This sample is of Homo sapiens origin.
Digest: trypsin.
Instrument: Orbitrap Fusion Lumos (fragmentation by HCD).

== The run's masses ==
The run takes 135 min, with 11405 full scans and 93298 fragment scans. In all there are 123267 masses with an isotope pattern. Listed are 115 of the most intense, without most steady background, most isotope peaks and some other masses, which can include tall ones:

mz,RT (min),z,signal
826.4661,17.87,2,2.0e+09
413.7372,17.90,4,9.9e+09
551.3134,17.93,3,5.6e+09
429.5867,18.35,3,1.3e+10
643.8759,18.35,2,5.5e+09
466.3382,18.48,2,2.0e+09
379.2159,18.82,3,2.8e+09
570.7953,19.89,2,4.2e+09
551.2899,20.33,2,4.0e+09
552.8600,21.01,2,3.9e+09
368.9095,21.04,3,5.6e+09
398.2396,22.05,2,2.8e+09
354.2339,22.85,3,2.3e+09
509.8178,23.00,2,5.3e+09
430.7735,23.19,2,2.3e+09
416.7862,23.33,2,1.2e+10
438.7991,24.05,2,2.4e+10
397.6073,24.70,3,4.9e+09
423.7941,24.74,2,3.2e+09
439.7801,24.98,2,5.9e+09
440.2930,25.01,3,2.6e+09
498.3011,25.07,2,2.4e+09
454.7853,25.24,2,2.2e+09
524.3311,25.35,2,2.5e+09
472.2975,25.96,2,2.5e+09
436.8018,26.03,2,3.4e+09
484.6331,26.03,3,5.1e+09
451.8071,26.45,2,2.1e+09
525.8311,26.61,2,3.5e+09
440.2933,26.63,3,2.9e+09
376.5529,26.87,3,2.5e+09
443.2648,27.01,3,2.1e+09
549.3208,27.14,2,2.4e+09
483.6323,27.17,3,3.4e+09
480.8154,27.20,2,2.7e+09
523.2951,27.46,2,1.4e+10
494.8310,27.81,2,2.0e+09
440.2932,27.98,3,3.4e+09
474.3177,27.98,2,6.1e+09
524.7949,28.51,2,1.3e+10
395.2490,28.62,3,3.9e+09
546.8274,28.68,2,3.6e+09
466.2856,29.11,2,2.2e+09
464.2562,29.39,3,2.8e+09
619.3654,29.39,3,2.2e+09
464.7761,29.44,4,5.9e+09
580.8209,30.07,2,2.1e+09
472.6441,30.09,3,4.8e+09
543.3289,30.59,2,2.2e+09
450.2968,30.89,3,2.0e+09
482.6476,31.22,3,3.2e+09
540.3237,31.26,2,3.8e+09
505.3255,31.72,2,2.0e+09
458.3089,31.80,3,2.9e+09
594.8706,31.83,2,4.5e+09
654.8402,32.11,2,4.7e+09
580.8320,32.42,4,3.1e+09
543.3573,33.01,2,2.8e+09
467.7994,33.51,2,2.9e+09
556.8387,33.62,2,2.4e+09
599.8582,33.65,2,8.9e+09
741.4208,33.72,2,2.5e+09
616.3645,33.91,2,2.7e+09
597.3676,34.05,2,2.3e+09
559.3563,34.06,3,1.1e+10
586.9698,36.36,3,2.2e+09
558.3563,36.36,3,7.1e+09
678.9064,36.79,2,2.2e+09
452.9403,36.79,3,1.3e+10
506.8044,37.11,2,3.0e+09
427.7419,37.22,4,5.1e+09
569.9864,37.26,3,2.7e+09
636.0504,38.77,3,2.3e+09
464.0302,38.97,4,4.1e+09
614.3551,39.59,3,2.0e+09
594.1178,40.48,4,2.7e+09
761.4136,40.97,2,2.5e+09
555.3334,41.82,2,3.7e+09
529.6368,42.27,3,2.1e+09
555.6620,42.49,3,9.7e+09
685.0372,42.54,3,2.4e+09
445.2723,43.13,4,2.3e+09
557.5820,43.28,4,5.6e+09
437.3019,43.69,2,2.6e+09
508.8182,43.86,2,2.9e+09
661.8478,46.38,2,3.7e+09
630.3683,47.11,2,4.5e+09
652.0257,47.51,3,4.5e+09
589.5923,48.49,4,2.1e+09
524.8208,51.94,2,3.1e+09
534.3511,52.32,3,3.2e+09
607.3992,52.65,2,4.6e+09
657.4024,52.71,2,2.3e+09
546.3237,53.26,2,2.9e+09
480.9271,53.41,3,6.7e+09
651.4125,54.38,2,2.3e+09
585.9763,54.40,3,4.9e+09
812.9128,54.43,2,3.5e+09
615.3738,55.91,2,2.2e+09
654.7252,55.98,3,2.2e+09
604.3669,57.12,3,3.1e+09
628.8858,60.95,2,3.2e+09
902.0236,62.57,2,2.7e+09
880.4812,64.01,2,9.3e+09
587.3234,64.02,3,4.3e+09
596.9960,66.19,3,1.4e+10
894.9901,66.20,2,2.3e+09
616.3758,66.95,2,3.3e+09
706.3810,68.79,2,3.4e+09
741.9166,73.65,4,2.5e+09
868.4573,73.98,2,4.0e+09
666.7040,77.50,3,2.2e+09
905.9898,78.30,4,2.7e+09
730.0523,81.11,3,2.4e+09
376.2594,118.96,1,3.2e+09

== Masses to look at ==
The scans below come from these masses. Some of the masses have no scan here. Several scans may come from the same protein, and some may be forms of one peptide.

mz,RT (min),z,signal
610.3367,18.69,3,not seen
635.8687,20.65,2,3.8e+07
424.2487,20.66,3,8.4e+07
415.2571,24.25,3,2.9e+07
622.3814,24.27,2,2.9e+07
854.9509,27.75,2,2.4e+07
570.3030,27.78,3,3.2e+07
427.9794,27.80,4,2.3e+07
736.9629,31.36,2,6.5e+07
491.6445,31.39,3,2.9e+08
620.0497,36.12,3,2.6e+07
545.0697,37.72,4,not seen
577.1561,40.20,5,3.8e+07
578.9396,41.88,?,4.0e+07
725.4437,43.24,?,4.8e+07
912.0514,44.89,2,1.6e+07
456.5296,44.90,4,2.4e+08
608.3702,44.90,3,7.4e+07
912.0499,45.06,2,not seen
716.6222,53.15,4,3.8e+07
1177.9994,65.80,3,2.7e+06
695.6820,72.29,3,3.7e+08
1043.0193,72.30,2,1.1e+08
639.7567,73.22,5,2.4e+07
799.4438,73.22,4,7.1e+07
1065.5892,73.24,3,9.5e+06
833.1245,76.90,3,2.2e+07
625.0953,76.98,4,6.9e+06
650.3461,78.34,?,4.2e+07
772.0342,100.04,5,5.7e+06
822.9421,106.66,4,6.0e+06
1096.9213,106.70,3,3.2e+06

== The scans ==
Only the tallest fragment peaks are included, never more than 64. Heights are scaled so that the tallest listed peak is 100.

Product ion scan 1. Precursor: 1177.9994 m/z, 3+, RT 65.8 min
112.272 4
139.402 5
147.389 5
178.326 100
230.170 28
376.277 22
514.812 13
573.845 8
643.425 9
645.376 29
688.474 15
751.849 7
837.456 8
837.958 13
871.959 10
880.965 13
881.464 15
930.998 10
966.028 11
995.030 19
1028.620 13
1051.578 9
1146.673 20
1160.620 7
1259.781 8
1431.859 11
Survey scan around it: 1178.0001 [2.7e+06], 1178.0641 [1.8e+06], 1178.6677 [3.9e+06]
Peaks accounted for: {"y1": 376.28, "y4": 645.38, "y7": 1146.67, "y7^2+": 573.85, "y8": 1259.78, "y10": 1431.86, "y18^2+": 1051.58, "b2": 688.47, "b5": 1028.62, "b5^2+": 514.81, "b12^2+": 837.46, "b13^2+": 880.97, "b15^2+": 966.03, "b13-H2O^2+": 871.96, "cleaved tag": 230.17, "b12^2+ isotope": 837.96, "b13^2+ isotope": 881.46}
Suggested sequence: [+229.1629]-TK[+229.1629]PQDMISAGGESVAGITAISGK[+229.1629]PGDK[+229.1629]
Estimated confidence: fairly confident
Protein: Calpastatin (CAST, P20810)

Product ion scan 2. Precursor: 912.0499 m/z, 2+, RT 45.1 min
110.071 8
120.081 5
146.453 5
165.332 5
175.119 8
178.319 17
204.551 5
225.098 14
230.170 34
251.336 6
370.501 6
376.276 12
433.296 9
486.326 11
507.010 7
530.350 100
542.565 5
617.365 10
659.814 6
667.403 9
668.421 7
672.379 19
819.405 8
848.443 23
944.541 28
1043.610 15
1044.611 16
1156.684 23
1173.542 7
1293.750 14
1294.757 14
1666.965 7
Peaks accounted for: {"y1": 376.28, "y2": 433.30, "y3": 530.35, "y4": 667.40, "b2": 486.33, "b3": 617.37, "b6": 944.54, "b7": 1043.61, "b8": 1156.68, "b9": 1293.75, "H immonium": 110.07, "cleaved tag": 230.17, "b7 isotope": 1044.61, "b9 isotope": 1294.76}
Suggested sequence: K[+229.1629]QMVIDVLHPGK[+229.1629]
Estimated confidence: leaning
Other contenders: [+229.1629]-KQMVIDVLHPGK[+229.1629] - doubtful
Protein: Small ribosomal subunit protein eS24 (RPS24, P62847)

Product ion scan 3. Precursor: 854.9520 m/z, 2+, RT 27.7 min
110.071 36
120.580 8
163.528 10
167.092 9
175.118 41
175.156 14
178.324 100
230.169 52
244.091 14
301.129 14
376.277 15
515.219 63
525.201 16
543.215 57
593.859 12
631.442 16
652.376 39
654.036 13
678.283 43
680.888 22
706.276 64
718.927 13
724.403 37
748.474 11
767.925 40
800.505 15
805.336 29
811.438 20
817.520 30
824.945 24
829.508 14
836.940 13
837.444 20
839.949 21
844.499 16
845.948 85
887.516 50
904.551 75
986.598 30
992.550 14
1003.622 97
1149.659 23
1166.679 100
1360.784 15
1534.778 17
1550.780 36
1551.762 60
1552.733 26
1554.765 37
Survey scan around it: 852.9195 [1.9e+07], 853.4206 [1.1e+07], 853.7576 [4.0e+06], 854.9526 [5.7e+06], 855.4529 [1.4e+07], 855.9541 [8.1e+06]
Peaks accounted for: {"y1": 175.12, "y3": 631.44, "y4": 817.52, "y5": 904.55, "y6": 1003.62, "y7": 1166.68, "y8^2+": 652.38, "y9": 1360.78, "y9^2+": 680.89, "y10^2+": 724.40, "y11^2+": 767.93, "y12^2+": 811.44, "b6": 543.22, "b7": 706.28, "b8": 805.34, "b12": 1534.78, "y4-NH3": 800.51, "y5-NH3": 887.52, "y6-NH3": 986.60, "y7-NH3": 1149.66, "b3-H2O": 244.09, "b6-H2O": 525.20, "a6": 515.22, "a7": 678.28, "precursor-H2O^2+": 845.95, "int(HY)": 301.13, "H immonium": 110.07, "cleaved tag": 230.17}
Suggested sequence: SSSSGHYVSWVK[+229.1629]R
Estimated confidence: confident
Protein: Ubiquitin carboxyl-terminal hydrolase 14 (USP14, P54578)

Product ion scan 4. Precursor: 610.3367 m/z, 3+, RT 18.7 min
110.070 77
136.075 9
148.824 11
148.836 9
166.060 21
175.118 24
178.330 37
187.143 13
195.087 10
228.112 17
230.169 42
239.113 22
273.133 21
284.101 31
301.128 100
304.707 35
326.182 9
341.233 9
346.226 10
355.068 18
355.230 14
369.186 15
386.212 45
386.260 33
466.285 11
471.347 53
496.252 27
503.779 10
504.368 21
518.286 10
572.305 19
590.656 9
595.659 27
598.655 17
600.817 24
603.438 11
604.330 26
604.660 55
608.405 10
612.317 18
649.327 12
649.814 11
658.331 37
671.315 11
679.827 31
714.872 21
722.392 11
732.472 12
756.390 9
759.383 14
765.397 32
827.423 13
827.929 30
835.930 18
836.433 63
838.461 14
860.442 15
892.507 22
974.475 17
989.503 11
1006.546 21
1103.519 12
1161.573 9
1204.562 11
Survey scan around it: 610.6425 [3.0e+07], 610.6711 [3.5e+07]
Peaks accounted for: {"y1": 175.12, "y4": 386.21, "y9^2+": 496.25, "y12^2+": 679.83, "b2": 471.35, "b3": 608.41, "b3^2+": 304.71, "b4^2+": 355.23, "b10^2+": 722.39, "y4-NH3": 369.19, "y6-NH3": 612.32, "y7-NH3": 759.38, "y9-NH3": 974.48, "y10-NH3": 1103.52, "y11-NH3": 1204.56, "y12-NH3^2+": 671.32, "b4-H2O^2+": 346.23, "b7-H2O^2+": 518.29, "precursor-H2O^3+": 604.33, "precursor-NH3^3+": 604.66, "H immonium": 110.07, "cleaved tag": 230.17}
Suggested sequence: LK[+229.1629]HTENTFSRPGGR
Estimated confidence: fairly confident
Protein: Caldesmon (CALD1, Q05682)

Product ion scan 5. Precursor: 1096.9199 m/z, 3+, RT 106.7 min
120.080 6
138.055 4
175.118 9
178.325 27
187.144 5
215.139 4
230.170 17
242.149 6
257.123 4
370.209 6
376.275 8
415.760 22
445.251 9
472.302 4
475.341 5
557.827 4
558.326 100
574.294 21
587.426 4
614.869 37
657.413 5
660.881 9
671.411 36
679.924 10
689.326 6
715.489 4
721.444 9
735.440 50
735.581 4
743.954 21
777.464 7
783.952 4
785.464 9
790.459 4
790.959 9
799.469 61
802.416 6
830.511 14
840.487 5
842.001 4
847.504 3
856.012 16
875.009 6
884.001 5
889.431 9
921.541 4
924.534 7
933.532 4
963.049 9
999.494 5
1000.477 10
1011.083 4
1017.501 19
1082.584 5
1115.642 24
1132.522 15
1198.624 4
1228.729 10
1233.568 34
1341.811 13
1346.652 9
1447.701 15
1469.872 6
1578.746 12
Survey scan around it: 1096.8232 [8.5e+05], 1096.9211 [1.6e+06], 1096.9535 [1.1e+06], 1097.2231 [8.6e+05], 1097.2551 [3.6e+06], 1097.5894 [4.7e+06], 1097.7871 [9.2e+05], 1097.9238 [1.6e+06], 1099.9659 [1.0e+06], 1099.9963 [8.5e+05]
Peaks accounted for: {"y1": 175.12, "y4": 445.25, "y5": 574.29, "y6": 689.33, "y8": 889.43, "y9": 1017.50, "y10": 1132.52, "y11": 1233.57, "y12": 1346.65, "y13": 1447.70, "y14": 1578.75, "b1": 587.43, "b2": 715.49, "b3": 830.51, "b3^2+": 415.76, "b4^2+": 472.30, "b6": 1115.64, "b6^2+": 558.33, "b7": 1228.73, "b7^2+": 614.87, "b8": 1341.81, "b8^2+": 671.41, "b9": 1469.87, "b9^2+": 735.44, "b10^2+": 799.47, "b11^2+": 856.01, "y9-H2O": 999.49, "y9-NH3": 1000.48, "b10-H2O^2+": 790.46, "b10-NH3^2+": 790.96, "b11-NH3^2+": 847.50, "b13-H2O^2+": 963.05, "int(TI-CO)": 187.14, "int(TI)": 215.14, "int(LQ)": 242.15, "int(QQ)": 257.12, "int(LQQ)": 370.21, "cleaved tag": 230.17}
Suggested sequence: [+229.1629]-K[+229.1629]QDIGDILQQIMTITDQSLDEAQAR
Estimated confidence: confident
Protein: Pre-B-cell leukemia transcription factor 1 (PBX1, P40424)

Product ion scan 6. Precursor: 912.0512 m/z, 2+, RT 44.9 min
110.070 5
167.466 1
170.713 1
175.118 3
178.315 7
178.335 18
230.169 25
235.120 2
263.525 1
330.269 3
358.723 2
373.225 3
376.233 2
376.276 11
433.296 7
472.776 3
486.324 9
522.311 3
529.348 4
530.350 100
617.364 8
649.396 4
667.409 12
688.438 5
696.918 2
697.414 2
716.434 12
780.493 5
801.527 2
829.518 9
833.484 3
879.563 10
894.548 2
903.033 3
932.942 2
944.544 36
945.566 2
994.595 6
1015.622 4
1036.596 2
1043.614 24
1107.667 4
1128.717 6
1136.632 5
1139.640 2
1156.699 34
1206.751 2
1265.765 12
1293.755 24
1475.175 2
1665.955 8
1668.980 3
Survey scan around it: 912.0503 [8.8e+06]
Peaks accounted for: {"y1": 376.28, "y2": 433.30, "y3": 530.35, "y4": 667.41, "y5": 780.49, "y6": 879.56, "y7": 994.60, "y8": 1107.67, "y9": 1206.75, "b2": 486.32, "b3": 617.36, "b4": 716.43, "b5": 829.52, "b6": 944.54, "b6^2+": 472.78, "b7": 1043.61, "b7^2+": 522.31, "b8": 1156.70, "b9": 1293.76, "y4-H2O": 649.40, "a1": 330.27, "a4": 688.44, "a5": 801.53, "a7": 1015.62, "a9": 1265.77, "int(HP)": 235.12, "H immonium": 110.07, "cleaved tag": 230.17}
Suggested sequence: K[+229.1629]QMVIDVLHPGK[+229.1629]
Estimated confidence: leaning
Other contenders: [+229.1629]-KQMVIDVLHPGK[+229.1629] - doubtful
Protein: Small ribosomal subunit protein eS24 (RPS24, P62847)

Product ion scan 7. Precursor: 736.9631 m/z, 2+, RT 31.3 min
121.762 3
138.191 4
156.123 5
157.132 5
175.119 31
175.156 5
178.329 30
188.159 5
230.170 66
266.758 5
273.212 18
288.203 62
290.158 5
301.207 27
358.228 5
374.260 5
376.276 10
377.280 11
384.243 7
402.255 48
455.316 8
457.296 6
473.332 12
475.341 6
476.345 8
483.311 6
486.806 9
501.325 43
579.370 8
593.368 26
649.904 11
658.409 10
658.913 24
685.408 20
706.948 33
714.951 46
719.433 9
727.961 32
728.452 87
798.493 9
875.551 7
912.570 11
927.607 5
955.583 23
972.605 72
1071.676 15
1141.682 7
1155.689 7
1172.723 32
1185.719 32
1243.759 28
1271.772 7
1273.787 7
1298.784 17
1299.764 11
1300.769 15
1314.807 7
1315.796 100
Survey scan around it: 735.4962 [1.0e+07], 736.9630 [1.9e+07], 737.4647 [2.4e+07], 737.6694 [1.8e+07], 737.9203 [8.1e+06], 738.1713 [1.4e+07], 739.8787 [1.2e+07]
Peaks accounted for: {"y1": 175.12, "y2": 288.20, "y5": 875.55, "y6": 972.61, "y6^2+": 486.81, "y7": 1071.68, "y8": 1172.72, "b1": 301.21, "b2": 402.26, "b3": 501.33, "b7": 1185.72, "b7^2+": 593.37, "b8^2+": 649.90, "y6-NH3": 955.58, "y8-NH3": 1155.69, "b2-H2O": 384.24, "b3-H2O": 483.31, "a1": 273.21, "a2": 374.26, "a3": 473.33, "precursor-H2O^2+": 727.96, "precursor-NH3^2+": 728.45, "int(PK[+229.1629])": 455.32, "int(PK[+229.1629]TE)": 685.41, "int(PK[+229.1629]TEI)": 798.49, "cleaved tag": 230.17}
Suggested sequence: [+229.1629]-ATVPK[+229.1629]TEIR
Estimated confidence: confident
Protein: Small ribosomal subunit protein eS24 (RPS24, P62847)

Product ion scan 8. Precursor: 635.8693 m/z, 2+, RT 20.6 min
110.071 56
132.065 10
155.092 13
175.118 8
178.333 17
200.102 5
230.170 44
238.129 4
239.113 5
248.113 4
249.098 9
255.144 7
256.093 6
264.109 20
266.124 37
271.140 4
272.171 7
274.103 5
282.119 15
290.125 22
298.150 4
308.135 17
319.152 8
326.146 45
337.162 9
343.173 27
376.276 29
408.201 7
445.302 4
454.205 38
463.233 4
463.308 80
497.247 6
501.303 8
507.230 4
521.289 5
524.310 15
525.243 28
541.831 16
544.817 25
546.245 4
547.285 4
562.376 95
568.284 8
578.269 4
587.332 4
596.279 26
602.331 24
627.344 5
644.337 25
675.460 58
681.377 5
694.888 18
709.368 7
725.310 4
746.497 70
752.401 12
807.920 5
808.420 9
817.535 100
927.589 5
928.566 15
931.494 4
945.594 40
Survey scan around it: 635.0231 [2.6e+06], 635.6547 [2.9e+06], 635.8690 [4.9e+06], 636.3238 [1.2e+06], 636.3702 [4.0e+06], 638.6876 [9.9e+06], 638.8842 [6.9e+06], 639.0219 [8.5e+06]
Peaks accounted for: {"y1": 376.28, "y2": 463.31, "y3": 562.38, "y4": 675.46, "y5": 746.50, "y6": 817.54, "y7": 945.59, "y8^2+": 541.83, "b3": 326.15, "b4": 454.21, "b5": 525.24, "b6": 596.28, "b7": 709.37, "y2-H2O": 445.30, "y7-H2O": 927.59, "y7-NH3": 928.57, "b3-H2O": 308.14, "b5-H2O": 507.23, "b6-H2O": 578.27, "a3": 298.15, "a5": 497.25, "a6": 568.28, "int(QA)": 200.10, "int(HQ-CO)": 238.13, "int(TH)": 239.11, "int(HQ)": 266.12, "int(QAA)": 271.14, "int(HQA)": 337.16, "int(HQAA)": 408.20, "H immonium": 110.07, "cleaved tag": 230.17}
Suggested sequence: STHQAAIVSK[+229.1629]
Estimated confidence: confident
Protein: Caldesmon (CALD1, Q05682)

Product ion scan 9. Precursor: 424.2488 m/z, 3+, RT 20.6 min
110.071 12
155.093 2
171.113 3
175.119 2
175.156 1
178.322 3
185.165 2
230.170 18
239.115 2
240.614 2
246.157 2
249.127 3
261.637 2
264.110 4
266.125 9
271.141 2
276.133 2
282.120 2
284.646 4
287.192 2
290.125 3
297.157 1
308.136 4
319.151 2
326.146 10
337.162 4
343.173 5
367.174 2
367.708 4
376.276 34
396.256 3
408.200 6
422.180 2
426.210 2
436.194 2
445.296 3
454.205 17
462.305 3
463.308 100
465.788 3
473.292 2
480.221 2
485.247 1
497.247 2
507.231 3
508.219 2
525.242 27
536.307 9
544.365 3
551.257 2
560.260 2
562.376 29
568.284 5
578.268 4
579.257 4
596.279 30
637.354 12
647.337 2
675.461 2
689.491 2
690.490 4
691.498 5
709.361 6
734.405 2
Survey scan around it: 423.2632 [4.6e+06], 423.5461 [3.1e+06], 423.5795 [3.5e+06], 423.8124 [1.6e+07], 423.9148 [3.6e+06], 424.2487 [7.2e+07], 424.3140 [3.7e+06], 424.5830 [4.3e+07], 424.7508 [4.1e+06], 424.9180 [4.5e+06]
Same neutral mass as scan 8, in a different charge state and at about the same time. The peaks in common include that scan's b4, b5, b6, b7, y1, y2, y3 and y4.
Peaks accounted for: {"y1": 376.28, "y2": 463.31, "y3": 562.38, "y4": 675.46, "b3": 326.15, "b4": 454.21, "b5": 525.24, "b6": 596.28, "b7": 709.36, "y2-H2O": 445.30, "y3-H2O": 544.37, "b3-H2O": 308.14, "b4-H2O": 436.19, "b5-H2O": 507.23, "b5-NH3": 508.22, "b6-H2O": 578.27, "b6-NH3": 579.26, "a4": 426.21, "a5": 497.25, "a6": 568.28, "int(TH)": 239.12, "int(HQ)": 266.13, "int(QAA)": 271.14, "int(HQA)": 337.16, "int(THQ)": 367.17, "int(HQAA)": 408.20, "H immonium": 110.07, "cleaved tag": 230.17}
Suggested sequence: STHQAAIVSK[+229.1629]
Estimated confidence: confident
Protein: Caldesmon (CALD1, Q05682)

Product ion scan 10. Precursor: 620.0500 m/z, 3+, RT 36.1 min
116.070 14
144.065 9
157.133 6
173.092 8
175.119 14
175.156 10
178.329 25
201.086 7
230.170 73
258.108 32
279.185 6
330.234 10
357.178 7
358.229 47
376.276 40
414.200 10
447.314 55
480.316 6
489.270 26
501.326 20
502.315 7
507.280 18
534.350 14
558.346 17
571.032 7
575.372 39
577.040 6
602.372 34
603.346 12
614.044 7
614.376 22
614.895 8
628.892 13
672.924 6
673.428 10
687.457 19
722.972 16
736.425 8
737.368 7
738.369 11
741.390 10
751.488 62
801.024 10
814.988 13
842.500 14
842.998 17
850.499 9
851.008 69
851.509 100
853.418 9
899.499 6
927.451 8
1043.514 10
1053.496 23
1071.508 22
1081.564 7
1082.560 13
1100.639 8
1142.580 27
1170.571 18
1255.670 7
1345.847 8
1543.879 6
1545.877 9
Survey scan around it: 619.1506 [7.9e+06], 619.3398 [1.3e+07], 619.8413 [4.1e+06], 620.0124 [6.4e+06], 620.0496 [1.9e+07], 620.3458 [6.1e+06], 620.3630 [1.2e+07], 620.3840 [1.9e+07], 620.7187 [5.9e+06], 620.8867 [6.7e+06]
Peaks accounted for: no ion series assigned
Suggested sequence: none found

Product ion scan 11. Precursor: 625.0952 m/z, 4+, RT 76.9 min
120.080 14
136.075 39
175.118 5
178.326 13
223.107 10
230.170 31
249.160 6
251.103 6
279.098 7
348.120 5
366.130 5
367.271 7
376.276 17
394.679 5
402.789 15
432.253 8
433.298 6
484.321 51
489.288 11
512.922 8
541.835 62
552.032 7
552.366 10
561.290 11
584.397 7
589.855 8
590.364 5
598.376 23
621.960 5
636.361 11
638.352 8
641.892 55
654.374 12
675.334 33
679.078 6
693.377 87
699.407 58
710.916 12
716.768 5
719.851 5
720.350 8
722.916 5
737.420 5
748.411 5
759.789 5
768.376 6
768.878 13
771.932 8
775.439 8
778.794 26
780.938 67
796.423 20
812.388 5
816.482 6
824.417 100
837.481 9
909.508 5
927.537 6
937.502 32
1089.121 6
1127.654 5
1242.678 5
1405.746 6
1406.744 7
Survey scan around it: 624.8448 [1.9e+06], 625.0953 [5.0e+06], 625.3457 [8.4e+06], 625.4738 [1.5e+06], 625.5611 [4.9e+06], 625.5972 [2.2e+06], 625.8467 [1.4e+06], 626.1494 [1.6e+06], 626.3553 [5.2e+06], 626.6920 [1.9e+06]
Peaks accounted for: {"y1": 376.28, "y2^2+": 367.27, "y3^2+": 402.79, "y4^2+": 484.32, "y5^2+": 541.84, "y6^2+": 598.38, "y7^2+": 641.89, "y8^2+": 699.41, "y9^2+": 780.94, "y10^2+": 837.48, "b3": 489.29, "b4": 636.36, "b5": 693.38, "b6": 824.42, "b7": 937.50, "y9-H2O^2+": 771.93, "a6": 796.42, "a7": 909.51, "int(YD-CO)": 251.10, "int(YD)": 279.10, "int(YDS-H2O)": 348.12, "int(YDS)": 366.13, "F immonium": 120.08, "Y immonium": 136.08, "cleaved tag": 230.17}
Suggested sequence: [+229.1629]-TTGFGMIYDSLDYAK[+229.1629]K[+229.1629]
Estimated confidence: confident
Protein: Small ribosomal subunit protein eS24 (RPS24, P62847)

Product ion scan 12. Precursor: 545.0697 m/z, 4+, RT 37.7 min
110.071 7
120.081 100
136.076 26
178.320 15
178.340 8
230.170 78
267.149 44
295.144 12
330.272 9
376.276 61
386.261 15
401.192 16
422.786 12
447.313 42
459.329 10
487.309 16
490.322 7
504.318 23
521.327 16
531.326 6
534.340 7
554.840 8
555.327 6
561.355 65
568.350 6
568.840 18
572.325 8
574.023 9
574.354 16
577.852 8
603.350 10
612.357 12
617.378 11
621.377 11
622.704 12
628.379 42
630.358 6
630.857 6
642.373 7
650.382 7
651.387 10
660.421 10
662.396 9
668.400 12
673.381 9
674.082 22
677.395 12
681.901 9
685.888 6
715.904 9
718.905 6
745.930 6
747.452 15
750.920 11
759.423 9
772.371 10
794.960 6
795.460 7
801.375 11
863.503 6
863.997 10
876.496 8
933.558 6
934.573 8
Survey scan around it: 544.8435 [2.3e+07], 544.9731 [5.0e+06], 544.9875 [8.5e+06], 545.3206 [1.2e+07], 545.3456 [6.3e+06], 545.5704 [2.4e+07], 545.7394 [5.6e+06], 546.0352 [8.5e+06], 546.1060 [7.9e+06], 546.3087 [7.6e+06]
Peaks accounted for: {"y1": 376.28, "y2": 447.31, "y3": 561.36, "y4": 660.42, "y5": 747.45, "y6": 876.50, "y7^2+": 617.38, "y8^2+": 681.90, "y9^3+": 574.02, "y10^3+": 628.38, "y11^3+": 677.40, "b2": 295.14, "b6^2+": 651.39, "b7^2+": 715.90, "b8^2+": 759.42, "y8-NH3^2+": 673.38, "y10-NH3^2+": 933.56, "b6-H2O^2+": 642.37, "b8-NH3^2+": 750.92, "a2": 267.15, "int(K[+229.1629]E)": 487.31, "int(YK[+229.1629])": 521.33, "int(FYK[+229.1629])": 668.40, "F immonium": 120.08, "Y immonium": 136.08, "cleaved tag": 230.17, "y9^3+ isotope": 574.35}
Suggested sequence: FFYK[+229.1629]EK[+229.1629]ESVNAK[+229.1629]
Estimated confidence: confident
Protein: Ubiquitin carboxyl-terminal hydrolase 14 (USP14, P54578)

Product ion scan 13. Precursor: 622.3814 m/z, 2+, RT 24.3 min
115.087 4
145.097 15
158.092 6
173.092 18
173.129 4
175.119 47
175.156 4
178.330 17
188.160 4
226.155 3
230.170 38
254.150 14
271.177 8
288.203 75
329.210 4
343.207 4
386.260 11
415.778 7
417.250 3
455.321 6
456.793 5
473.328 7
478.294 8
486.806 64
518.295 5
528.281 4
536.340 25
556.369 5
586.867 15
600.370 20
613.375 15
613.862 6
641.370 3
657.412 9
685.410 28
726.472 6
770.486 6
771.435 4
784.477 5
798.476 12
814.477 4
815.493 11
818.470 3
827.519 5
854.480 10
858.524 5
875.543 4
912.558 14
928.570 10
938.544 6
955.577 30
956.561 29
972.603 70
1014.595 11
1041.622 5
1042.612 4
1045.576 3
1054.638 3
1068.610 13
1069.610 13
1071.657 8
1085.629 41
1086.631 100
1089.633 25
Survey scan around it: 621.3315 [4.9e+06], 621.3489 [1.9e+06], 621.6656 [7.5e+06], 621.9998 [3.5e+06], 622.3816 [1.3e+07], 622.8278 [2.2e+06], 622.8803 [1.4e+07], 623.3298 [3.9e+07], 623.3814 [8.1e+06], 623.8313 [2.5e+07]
Compared with scan 7, the neutral mass is about 229.16 Da lighter. The peaks in common include that scan's y1, y2, y5, y6 and y6^2+. Shifted by that mass: scan 7's b2 to 173.09, b7 to 956.56.
Peaks accounted for: {"y1": 175.12, "y2": 288.20, "y3": 417.25, "y4": 518.30, "y5": 875.54, "y6": 972.60, "y6^2+": 486.81, "y7^2+": 536.34, "y8^2+": 586.87, "b2": 173.09, "b5": 726.47, "b6": 827.52, "b7": 956.56, "y1-NH3": 158.09, "y2-NH3": 271.18, "y5-NH3": 858.52, "y6-NH3": 955.58, "y6-NH3^2+": 478.29, "y7-NH3": 1054.64, "b3-H2O": 254.15, "b7-H2O": 938.54, "a2": 145.10, "a7": 928.57, "precursor-H2O^2+": 613.38, "precursor-NH3^2+": 613.86, "int(PK[+229.1629])": 455.32, "int(PK[+229.1629]T)": 556.37, "int(PK[+229.1629]TE)": 685.41, "cleaved tag": 230.17}
Suggested sequence: ATVPK[+229.1629]TEIR
Estimated confidence: confident
Protein: Small ribosomal subunit protein eS24 (RPS24, P62847)

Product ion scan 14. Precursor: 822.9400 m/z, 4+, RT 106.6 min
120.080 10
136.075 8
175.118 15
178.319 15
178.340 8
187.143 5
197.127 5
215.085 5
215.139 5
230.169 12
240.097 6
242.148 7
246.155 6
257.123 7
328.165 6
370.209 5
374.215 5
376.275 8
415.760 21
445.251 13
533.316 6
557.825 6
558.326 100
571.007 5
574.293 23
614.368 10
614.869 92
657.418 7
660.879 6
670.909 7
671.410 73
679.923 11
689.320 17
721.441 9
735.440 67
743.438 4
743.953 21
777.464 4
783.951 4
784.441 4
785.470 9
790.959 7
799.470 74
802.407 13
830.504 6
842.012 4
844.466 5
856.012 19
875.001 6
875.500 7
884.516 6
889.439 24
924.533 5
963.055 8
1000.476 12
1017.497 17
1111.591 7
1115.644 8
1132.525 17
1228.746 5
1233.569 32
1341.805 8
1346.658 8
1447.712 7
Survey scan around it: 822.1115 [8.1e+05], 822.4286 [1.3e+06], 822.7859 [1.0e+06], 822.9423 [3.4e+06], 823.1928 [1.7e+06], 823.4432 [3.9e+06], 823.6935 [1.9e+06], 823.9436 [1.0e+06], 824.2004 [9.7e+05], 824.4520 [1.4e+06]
The same neutral mass as scan 5, in a different charge state and at about the same time. The peaks in common include scan 5's y5, y6, y8, y9, y10, y11, y12 and y13.
Peaks accounted for: {"y1": 175.12, "y2": 246.16, "y3": 374.22, "y4": 445.25, "y5": 574.29, "y6": 689.32, "y7": 802.41, "y8": 889.44, "y9": 1017.50, "y10": 1132.53, "y11": 1233.57, "y12": 1346.66, "y13": 1447.71, "b3^2+": 415.76, "b6": 1115.64, "b6^2+": 558.33, "b7^2+": 614.87, "b8": 1341.81, "b8^2+": 671.41, "b9^2+": 735.44, "b10^2+": 799.47, "b11^2+": 856.01, "y9-NH3": 1000.48, "b10-NH3^2+": 790.96, "b13-H2O^2+": 963.06, "int(TI-CO)": 187.14, "int(TI-H2O)": 197.13, "int(TI)": 215.14, "int(LQ)": 242.15, "int(QQ)": 257.12, "int(LQQ)": 370.21, "cleaved tag": 230.17}
Suggested sequence: [+229.1629]-K[+229.1629]QDIGDILQQIMTITDQSLDEAQAR
Estimated confidence: confident
Protein: Pre-B-cell leukemia transcription factor 1 (PBX1, P40424)

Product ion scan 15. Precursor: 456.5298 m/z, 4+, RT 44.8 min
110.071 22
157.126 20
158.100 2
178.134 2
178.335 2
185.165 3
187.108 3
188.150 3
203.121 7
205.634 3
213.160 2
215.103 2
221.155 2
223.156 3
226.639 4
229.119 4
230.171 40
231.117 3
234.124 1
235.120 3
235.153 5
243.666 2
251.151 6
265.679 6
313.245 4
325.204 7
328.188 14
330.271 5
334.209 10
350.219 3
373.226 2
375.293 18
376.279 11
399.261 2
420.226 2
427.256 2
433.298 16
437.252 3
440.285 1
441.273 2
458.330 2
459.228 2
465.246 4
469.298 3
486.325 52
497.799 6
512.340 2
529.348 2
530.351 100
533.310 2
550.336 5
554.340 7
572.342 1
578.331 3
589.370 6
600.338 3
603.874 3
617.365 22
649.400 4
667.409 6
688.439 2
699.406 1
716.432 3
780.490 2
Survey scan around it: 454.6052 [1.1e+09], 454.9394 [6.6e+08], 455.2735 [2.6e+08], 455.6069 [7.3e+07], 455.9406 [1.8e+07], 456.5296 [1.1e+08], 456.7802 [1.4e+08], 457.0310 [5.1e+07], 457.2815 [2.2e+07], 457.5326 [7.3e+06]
Peaks accounted for: {"y1": 376.28, "y2": 433.30, "y3": 530.35, "y3^2+": 265.68, "y4": 667.41, "y4^2+": 334.21, "y5": 780.49, "y6^2+": 440.29, "y7^2+": 497.80, "y8^2+": 554.34, "y9^2+": 603.87, "b2": 486.33, "b2^2+": 243.67, "b3": 617.37, "b4": 716.43, "y3-H2O": 512.34, "y4-H2O": 649.40, "b2-NH3": 469.30, "b2-NH3^2+": 235.15, "b3-NH3": 600.34, "b4-NH3": 699.41, "a1": 330.27, "a2": 458.33, "a3": 589.37, "a4": 688.44, "int(VI-CO)": 185.17, "int(DV-CO)": 187.11, "int(MV-CO)": 203.12, "int(VI)": 213.16, "int(DV)": 215.10, "int(LH-CO)": 223.16, "int(ID)": 229.12, "int(MV)": 231.12, "int(HP)": 235.12, "int(LH)": 251.15, "int(VID)": 328.19, "int(VLH)": 350.22, "int(VIDV)": 427.26, "int(IDVL)": 441.27, "int(MVID)": 459.23, "int(DVLH)": 465.25, "H immonium": 110.07, "cleaved tag": 230.17}
Suggested sequence: K[+229.1629]QMVIDVLHPGK[+229.1629]
Estimated confidence: fairly confident
Protein: Small ribosomal subunit protein eS24 (RPS24, P62847)

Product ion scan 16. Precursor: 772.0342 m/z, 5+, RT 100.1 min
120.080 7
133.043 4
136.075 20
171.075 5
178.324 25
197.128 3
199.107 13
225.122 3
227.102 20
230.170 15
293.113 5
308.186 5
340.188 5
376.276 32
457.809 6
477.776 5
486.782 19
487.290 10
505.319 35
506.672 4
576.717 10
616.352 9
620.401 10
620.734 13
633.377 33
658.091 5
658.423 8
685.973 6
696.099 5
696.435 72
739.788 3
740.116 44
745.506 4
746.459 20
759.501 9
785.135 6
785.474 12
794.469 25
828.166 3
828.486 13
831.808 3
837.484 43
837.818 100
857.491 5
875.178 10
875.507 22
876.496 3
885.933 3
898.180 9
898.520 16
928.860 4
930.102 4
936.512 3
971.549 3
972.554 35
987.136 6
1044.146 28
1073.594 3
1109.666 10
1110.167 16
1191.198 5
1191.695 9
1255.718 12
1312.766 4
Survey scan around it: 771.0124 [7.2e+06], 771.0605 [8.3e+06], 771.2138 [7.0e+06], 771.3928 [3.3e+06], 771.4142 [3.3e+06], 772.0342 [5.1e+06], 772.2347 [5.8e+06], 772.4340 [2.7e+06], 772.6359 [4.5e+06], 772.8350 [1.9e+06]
Peaks accounted for: {"y1": 376.28, "y2": 505.32, "y3": 633.38, "y4": 746.46, "y5": 875.51, "y6": 972.55, "y6^2+": 486.78, "y7": 1073.59, "b4^2+": 457.81, "b6^2+": 685.97, "b7^2+": 759.50, "b7^3+": 506.67, "b9^3+": 576.72, "b10^2+": 930.10, "b10^3+": 620.40, "b11^3+": 658.09, "b12^2+": 1044.15, "b12^3+": 696.44, "b13^2+": 1109.67, "b13^3+": 740.12, "b14^2+": 1191.20, "b14^3+": 794.47, "b15^2+": 1255.72, "b15^3+": 837.48, "b16^3+": 875.18, "y3-NH3": 616.35, "y3-H2O^2+": 308.19, "y5-H2O": 857.49, "y6-H2O^2+": 477.78, "int(TP)": 199.11, "int(PE)": 227.10, "int(YE)": 293.11, "int(PEL)": 340.19, "F immonium": 120.08, "C(cam) immonium": 133.04, "Y immonium": 136.08, "cleaved tag": 230.17, "b10^3+ isotope": 620.73, "b11^3+ isotope": 658.42, "b15^3+ isotope": 837.82, "b13^2+ isotope": 1110.17, "b14^2+ isotope": 1191.70}
Suggested sequence: [+229.1629]-VLK[+229.1629]DVK[+229.1629]FPLMLDMYELC[+57.0215]TPELQEK[+229.1629]
Estimated confidence: confident
Protein: Ubiquitin carboxyl-terminal hydrolase 14 (USP14, P54578)

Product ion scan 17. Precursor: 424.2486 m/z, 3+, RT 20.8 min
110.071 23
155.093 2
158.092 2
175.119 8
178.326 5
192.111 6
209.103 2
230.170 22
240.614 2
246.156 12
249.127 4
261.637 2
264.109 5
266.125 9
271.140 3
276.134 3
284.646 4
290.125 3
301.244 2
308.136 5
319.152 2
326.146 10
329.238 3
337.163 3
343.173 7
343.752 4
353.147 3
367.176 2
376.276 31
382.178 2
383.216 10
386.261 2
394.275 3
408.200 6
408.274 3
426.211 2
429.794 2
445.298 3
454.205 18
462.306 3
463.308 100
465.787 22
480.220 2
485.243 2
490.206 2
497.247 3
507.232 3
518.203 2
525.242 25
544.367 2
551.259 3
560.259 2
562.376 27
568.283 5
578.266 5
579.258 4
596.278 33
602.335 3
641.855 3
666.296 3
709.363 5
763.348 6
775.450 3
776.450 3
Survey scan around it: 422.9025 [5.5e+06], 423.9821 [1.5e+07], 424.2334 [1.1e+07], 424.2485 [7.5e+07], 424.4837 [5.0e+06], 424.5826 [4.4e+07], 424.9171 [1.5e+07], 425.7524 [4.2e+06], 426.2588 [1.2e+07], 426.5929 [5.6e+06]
The same neutral mass as scan 8, at another charge and at about the same time. Shared peaks include scan 8's b3, b4, b5, b6, b7, y1, y2 and y3.
Peaks accounted for: {"y1": 376.28, "y2": 463.31, "y3": 562.38, "b3": 326.15, "b4": 454.21, "b5": 525.24, "b6": 596.28, "b7": 709.36, "y2-H2O": 445.30, "y3-H2O": 544.37, "b3-H2O": 308.14, "b5-H2O": 507.23, "b6-H2O": 578.27, "b6-NH3": 579.26, "a4": 426.21, "a5": 497.25, "a6": 568.28, "int(HQ)": 266.13, "int(QAA)": 271.14, "int(HQA)": 337.16, "int(HQAA)": 408.20, "H immonium": 110.07, "cleaved tag": 230.17}
Suggested sequence: STHQAAIVSK[+229.1629]
Estimated confidence: confident
Protein: Caldesmon (CALD1, Q05682)

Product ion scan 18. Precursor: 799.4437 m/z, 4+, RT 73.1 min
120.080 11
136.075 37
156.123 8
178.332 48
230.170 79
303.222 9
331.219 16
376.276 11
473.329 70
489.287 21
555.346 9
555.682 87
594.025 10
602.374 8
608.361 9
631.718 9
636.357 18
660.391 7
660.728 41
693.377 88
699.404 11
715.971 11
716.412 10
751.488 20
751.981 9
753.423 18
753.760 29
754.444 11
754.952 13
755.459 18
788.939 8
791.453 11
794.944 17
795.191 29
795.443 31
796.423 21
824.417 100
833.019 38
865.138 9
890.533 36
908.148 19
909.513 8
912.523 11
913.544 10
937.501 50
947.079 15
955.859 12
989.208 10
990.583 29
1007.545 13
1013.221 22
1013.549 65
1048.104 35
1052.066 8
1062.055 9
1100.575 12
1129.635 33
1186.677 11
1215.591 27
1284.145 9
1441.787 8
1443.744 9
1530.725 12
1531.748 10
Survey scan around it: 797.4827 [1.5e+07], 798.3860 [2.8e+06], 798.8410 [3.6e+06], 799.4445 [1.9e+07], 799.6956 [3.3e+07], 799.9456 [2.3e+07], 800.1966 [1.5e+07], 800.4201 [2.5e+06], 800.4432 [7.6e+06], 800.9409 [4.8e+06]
Relative to scan 11, this peptide measures about 697.39 Da heavier. The peaks in common include scan 11's b3, b4, b5, b6, b7 and y1. Moved by the same mass, divided by the ion's charge: scan 11's y2^2+ to 715.97 (y6^2+ here), y3^2+ to 751.49 (y7^2+ here), y4^2+ to 833.02 (y8^2+ here), y5^2+ to 890.53 (y9^2+ here), y6^2+ to 947.08 (y10^2+ here).
Peaks accounted for: {"y1": 376.28, "y2": 473.33, "y3": 602.37, "y4": 716.41, "y6^2+": 715.97, "y7^2+": 751.49, "y8^2+": 833.02, "y8^3+": 555.68, "y9^2+": 890.53, "y9^3+": 594.03, "y10^2+": 947.08, "y10^3+": 631.72, "y11^2+": 990.58, "y11^3+": 660.73, "y12^2+": 1048.10, "y13^2+": 1129.64, "y13^3+": 753.42, "b1": 331.22, "b3": 489.29, "b4": 636.36, "b5": 693.38, "b6": 824.42, "b7": 937.50, "b8": 1100.58, "b9": 1215.59, "b12": 1530.73, "b17^3+": 865.14, "b18^3+": 908.15, "a1": 303.22, "a4": 608.36, "a6": 796.42, "precursor-H2O^4+": 794.94, "precursor-NH3^4+": 795.19, "F immonium": 120.08, "Y immonium": 136.08, "cleaved tag": 230.17, "y13^3+ isotope": 753.76, "precursor-NH3^4+ isotope": 795.44}
Suggested sequence: [+229.1629]-TTGFGMIYDSLDYAK[+229.1629]K[+229.1629]NEPK[+229.1629]
Estimated confidence: confident
Protein: Small ribosomal subunit protein eS24 (RPS24, P62847)

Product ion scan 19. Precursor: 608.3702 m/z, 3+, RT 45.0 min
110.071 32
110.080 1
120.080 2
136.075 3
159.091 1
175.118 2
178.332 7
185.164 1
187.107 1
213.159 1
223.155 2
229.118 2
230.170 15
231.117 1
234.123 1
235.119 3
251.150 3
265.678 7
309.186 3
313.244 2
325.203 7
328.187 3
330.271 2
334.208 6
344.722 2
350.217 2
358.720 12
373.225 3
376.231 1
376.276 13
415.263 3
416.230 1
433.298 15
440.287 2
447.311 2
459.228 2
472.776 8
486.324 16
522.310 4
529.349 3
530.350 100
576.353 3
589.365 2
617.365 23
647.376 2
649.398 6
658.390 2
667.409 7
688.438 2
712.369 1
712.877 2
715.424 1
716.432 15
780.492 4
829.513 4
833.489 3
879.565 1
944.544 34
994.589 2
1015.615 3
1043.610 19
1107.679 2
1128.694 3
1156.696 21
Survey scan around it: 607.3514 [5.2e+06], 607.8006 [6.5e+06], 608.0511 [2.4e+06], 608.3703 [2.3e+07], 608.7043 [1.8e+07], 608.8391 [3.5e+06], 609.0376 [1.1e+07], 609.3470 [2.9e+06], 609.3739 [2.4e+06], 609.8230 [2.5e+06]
Same neutral mass as scan 15, in a different charge state and at about the same time. Recurring here: scan 15's y1, y2, y3, y3^2+, y4, y4^2+, y5 and y6^2+.
Peaks accounted for: {"y1": 376.28, "y2": 433.30, "y3": 530.35, "y3^2+": 265.68, "y4": 667.41, "y4^2+": 334.21, "y5": 780.49, "y6": 879.57, "y6^2+": 440.29, "y7": 994.59, "y8": 1107.68, "b2": 486.32, "b3": 617.37, "b3^2+": 309.19, "b4": 716.43, "b4^2+": 358.72, "b5": 829.51, "b5^2+": 415.26, "b6": 944.54, "b6^2+": 472.78, "b7": 1043.61, "b7^2+": 522.31, "b8": 1156.70, "b9^2+": 647.38, "y4-H2O": 649.40, "a1": 330.27, "a3": 589.37, "a4": 688.44, "a7": 1015.62, "int(VI-CO)": 185.16, "int(VI)": 213.16, "int(LH-CO)": 223.16, "int(ID)": 229.12, "int(MV)": 231.12, "int(HP)": 235.12, "int(LH)": 251.15, "int(VID)": 328.19, "int(VLH)": 350.22, "int(MVID)": 459.23, "H immonium": 110.07, "cleaved tag": 230.17}
Suggested sequence: K[+229.1629]QMVIDVLHPGK[+229.1629]
Estimated confidence: fairly confident
Protein: Small ribosomal subunit protein eS24 (RPS24, P62847)

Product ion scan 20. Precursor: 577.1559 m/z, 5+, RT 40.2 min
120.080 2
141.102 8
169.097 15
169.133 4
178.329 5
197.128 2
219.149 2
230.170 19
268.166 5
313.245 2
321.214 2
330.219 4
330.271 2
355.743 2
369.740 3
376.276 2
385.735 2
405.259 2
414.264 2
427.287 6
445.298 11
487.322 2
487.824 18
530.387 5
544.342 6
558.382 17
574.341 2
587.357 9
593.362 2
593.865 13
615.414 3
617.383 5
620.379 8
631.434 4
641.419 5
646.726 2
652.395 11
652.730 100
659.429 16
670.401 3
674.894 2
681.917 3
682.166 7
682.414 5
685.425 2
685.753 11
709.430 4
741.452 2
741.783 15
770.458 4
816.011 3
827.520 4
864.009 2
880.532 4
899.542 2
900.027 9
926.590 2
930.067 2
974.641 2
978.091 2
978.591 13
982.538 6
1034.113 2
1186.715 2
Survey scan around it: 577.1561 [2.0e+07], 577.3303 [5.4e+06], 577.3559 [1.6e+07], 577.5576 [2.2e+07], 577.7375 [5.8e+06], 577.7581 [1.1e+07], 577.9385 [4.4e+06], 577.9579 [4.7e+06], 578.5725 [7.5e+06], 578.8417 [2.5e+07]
Peaks accounted for: {"y1": 376.28, "y4": 617.38, "y5": 974.64, "y5^2+": 487.82, "y7": 1186.72, "y7^2+": 593.87, "y9^2+": 816.01, "y9^3+": 544.34, "y10^2+": 880.53, "y10^3+": 587.36, "y11^2+": 930.07, "y11^3+": 620.38, "y12^2+": 978.59, "y12^3+": 652.73, "y13^3+": 685.75, "y14^3+": 709.43, "y15^3+": 741.78, "b2": 445.30, "b3": 558.38, "b4": 659.43, "b4^2+": 330.22, "b6": 827.52, "b6^2+": 414.26, "b7": 926.59, "b2-H2O": 427.29, "b4-H2O": 641.42, "b4-H2O^2+": 321.21, "b5-H2O^2+": 369.74, "b6-H2O^2+": 405.26, "a1": 330.27, "a3": 530.39, "a4": 631.43, "int(PA-CO)": 141.10, "int(PA)": 169.10, "int(VP-CO)": 169.13, "int(VP)": 197.13, "int(PAV)": 268.17, "int(ESK[+229.1629])": 574.34, "int(PVESK[+229.1629])": 770.46, "cleaved tag": 230.17}
Suggested sequence: K[+229.1629]SLTPAVPVESK[+229.1629]PDK[+229.1629]PSGK[+229.1629]
Estimated confidence: confident
Protein: Calpastatin (CAST, P20810)

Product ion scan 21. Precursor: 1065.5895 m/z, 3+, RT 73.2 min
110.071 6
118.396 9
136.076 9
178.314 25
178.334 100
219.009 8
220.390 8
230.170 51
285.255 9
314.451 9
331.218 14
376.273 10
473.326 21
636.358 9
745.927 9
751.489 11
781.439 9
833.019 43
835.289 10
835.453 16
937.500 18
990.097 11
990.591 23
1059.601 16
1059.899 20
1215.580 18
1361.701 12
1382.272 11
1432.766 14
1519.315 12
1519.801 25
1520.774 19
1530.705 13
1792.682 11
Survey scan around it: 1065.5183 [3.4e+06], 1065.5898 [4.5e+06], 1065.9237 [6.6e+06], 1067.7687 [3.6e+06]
The same neutral mass as scan 18, in a different charge state and at about the same time. Shared peaks include that scan's b7, b9, b12, y1, y2, y7^2+, y8^2+ and y11^2+.
Peaks accounted for: {"y1": 376.27, "y2": 473.33, "y7^2+": 751.49, "y8^2+": 833.02, "y11^2+": 990.59, "y18^2+": 1382.27, "y19^2+": 1432.77, "b1": 331.22, "b4": 636.36, "b7": 937.50, "b9": 1215.58, "b12": 1530.71, "b18^2+": 1361.70, "precursor-H2O^3+": 1059.60, "precursor-NH3^3+": 1059.90, "Y immonium": 136.08, "cleaved tag": 230.17}
Suggested sequence: [+229.1629]-TTGFGMIYDSLDYAK[+229.1629]K[+229.1629]NEPK[+229.1629]
Estimated confidence: fairly confident
Protein: Small ribosomal subunit protein eS24 (RPS24, P62847)

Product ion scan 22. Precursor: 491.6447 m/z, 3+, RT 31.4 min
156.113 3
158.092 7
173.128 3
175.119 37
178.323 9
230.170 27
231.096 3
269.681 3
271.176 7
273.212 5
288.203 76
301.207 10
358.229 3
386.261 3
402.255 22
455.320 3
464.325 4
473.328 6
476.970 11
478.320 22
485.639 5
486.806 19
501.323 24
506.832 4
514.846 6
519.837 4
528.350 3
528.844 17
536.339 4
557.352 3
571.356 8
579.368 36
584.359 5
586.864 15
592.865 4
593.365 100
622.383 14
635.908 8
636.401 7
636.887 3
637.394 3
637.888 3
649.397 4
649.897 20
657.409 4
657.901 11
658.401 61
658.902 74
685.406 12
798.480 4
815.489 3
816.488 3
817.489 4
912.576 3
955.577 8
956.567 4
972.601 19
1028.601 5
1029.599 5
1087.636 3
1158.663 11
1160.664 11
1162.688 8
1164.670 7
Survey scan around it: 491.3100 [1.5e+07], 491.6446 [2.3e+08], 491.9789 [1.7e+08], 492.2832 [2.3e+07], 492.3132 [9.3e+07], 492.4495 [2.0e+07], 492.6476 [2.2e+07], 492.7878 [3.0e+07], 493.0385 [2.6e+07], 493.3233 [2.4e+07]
Same neutral mass as scan 7, at another charge and at about the same time. Recurring here: scan 7's b1, b2, b3, b7^2+, y1, y2, y6 and y6^2+.
Peaks accounted for: {"y1": 175.12, "y2": 288.20, "y6": 972.60, "y6^2+": 486.81, "y7^2+": 536.34, "y8^2+": 586.86, "b1": 301.21, "b2": 402.26, "b3": 501.32, "b5^2+": 478.32, "b6^2+": 528.84, "b7^2+": 593.37, "y1-NH3": 158.09, "y2-NH3": 271.18, "y6-NH3": 955.58, "b6-H2O^2+": 519.84, "b7-H2O^2+": 584.36, "a1": 273.21, "a3": 473.33, "precursor-H2O^3+": 485.64, "int(TE)": 231.10, "int(PK[+229.1629])": 455.32, "int(PK[+229.1629]TE)": 685.41, "cleaved tag": 230.17}
Suggested sequence: [+229.1629]-ATVPK[+229.1629]TEIR
Estimated confidence: confident
Protein: Small ribosomal subunit protein eS24 (RPS24, P62847)

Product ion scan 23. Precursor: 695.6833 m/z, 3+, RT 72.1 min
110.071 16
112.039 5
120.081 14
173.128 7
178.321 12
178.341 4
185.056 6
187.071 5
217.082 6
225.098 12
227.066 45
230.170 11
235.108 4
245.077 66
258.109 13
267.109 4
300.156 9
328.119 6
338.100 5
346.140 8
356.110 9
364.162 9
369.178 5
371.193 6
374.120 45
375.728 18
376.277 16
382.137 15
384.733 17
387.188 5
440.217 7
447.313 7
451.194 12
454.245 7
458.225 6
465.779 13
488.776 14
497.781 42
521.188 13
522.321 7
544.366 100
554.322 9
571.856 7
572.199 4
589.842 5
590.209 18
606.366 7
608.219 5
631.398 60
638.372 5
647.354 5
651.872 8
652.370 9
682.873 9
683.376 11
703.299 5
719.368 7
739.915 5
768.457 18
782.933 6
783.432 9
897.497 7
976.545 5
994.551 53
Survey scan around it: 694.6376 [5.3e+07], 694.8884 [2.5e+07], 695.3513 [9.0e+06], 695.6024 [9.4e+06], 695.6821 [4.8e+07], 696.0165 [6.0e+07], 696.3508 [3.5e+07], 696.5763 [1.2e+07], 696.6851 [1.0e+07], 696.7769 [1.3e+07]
Peaks accounted for: {"y1": 376.28, "y2": 447.31, "y3": 544.37, "y4": 631.40, "y5": 768.46, "y5^2+": 384.73, "y6": 897.50, "y7": 994.55, "y7^2+": 497.78, "y8^2+": 554.32, "y9^2+": 589.84, "y10^2+": 647.35, "y11^2+": 682.87, "y13^2+": 782.93, "b2": 245.08, "b3": 374.12, "b4": 521.19, "b5": 608.22, "y5-H2O^2+": 375.73, "y7-H2O": 976.55, "y7-H2O^2+": 488.78, "b2-H2O": 227.07, "b3-H2O": 356.11, "b5-H2O": 590.21, "b6-H2O": 703.30, "a2": 217.08, "int(AD)": 187.07, "int(HS)": 225.10, "int(FS)": 235.11, "int(ADA)": 258.11, "int(EH)": 267.11, "int(LAD)": 300.16, "int(PEH)": 364.16, "int(LADA)": 371.19, "int(SLAD)": 387.19, "int(PEHS)": 451.19, "H immonium": 110.07, "F immonium": 120.08, "cleaved tag": 230.17, "y11^2+ isotope": 683.38, "y13^2+ isotope": 783.43}
Suggested sequence: [+42.0106]-SDEFSLADALPEHSPAK[+229.1629]
Estimated confidence: confident
Protein: MAPK-interacting and spindle-stabilizing protein-like (MAPK1IP1L, Q8NDC0)

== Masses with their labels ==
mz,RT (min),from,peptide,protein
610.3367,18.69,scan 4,LK[+229.1629]HTENTFSRPGGR,CALD1
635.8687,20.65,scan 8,STHQAAIVSK[+229.1629],CALD1
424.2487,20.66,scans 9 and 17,STHQAAIVSK[+229.1629],CALD1
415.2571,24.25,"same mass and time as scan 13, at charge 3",ATVPK[+229.1629]TEIR,RPS24
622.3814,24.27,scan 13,ATVPK[+229.1629]TEIR,RPS24
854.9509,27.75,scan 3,SSSSGHYVSWVK[+229.1629]R,USP14
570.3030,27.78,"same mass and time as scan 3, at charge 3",SSSSGHYVSWVK[+229.1629]R,USP14
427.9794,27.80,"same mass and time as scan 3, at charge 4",SSSSGHYVSWVK[+229.1629]R,USP14
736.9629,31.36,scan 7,[+229.1629]-ATVPK[+229.1629]TEIR,RPS24
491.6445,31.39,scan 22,[+229.1629]-ATVPK[+229.1629]TEIR,RPS24
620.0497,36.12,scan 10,no label,-
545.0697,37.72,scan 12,FFYK[+229.1629]EK[+229.1629]ESVNAK[+229.1629],USP14
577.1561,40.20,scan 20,K[+229.1629]SLTPAVPVESK[+229.1629]PDK[+229.1629]PSGK[+229.1629],CAST
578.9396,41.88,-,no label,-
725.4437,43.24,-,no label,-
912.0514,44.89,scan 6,K[+229.1629]QMVIDVLHPGK[+229.1629] (site uncertain),RPS24
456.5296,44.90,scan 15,K[+229.1629]QMVIDVLHPGK[+229.1629],RPS24
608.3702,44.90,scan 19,K[+229.1629]QMVIDVLHPGK[+229.1629],RPS24
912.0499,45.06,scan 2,K[+229.1629]QMVIDVLHPGK[+229.1629] (site uncertain),RPS24
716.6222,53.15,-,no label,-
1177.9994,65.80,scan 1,[+229.1629]-TK[+229.1629]PQDMISAGGESVAGITAISGK[+229.1629]PGDK[+229.1629],CAST
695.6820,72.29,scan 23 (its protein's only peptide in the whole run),[+42.0106]-SDEFSLADALPEHSPAK[+229.1629],MAPK1IP1L (rests on one peptide)
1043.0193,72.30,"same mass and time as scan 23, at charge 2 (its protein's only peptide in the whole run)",[+42.0106]-SDEFSLADALPEHSPAK[+229.1629],MAPK1IP1L (rests on one peptide)
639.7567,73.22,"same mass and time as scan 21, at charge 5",[+229.1629]-TTGFGMIYDSLDYAK[+229.1629]K[+229.1629]NEPK[+229.1629],RPS24
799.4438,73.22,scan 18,[+229.1629]-TTGFGMIYDSLDYAK[+229.1629]K[+229.1629]NEPK[+229.1629],RPS24
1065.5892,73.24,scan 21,[+229.1629]-TTGFGMIYDSLDYAK[+229.1629]K[+229.1629]NEPK[+229.1629],RPS24
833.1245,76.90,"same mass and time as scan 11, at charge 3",[+229.1629]-TTGFGMIYDSLDYAK[+229.1629]K[+229.1629],RPS24
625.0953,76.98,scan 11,[+229.1629]-TTGFGMIYDSLDYAK[+229.1629]K[+229.1629],RPS24
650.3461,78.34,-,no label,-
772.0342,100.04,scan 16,[+229.1629]-VLK[+229.1629]DVK[+229.1629]FPLMLDMYELC[+57.0215]TPELQEK[+229.1629],USP14
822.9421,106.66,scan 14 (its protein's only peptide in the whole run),[+229.1629]-K[+229.1629]QDIGDILQQIMTITDQSLDEAQAR,PBX1 (rests on one peptide)
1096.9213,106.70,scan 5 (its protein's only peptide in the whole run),[+229.1629]-K[+229.1629]QDIGDILQQIMTITDQSLDEAQAR,PBX1 (rests on one peptide)

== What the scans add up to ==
- Scans 1 and 20: 2 peptides of Calpastatin (CAST, P20810). These scans cover residues 101-127 and 132-150 of its 708 residues.
- Scans 2, 6, 7, 11, 13, 15, 18, 19, 21 and 22: 4 peptides of Small ribosomal subunit protein eS24 (RPS24, P62847). These scans cover residues 21-41 and 69-88 of its 133 residues.
- Scans 3, 12 and 16: 3 peptides of Ubiquitin carboxyl-terminal hydrolase 14 (USP14, P54578). These scans cover residues 331-366 and 430-442 of its 494 residues.
- Scans 4, 8, 9 and 17: 2 peptides of Caldesmon (CALD1, Q05682). These scans cover residues 503-516 and 665-674 of its 793 residues.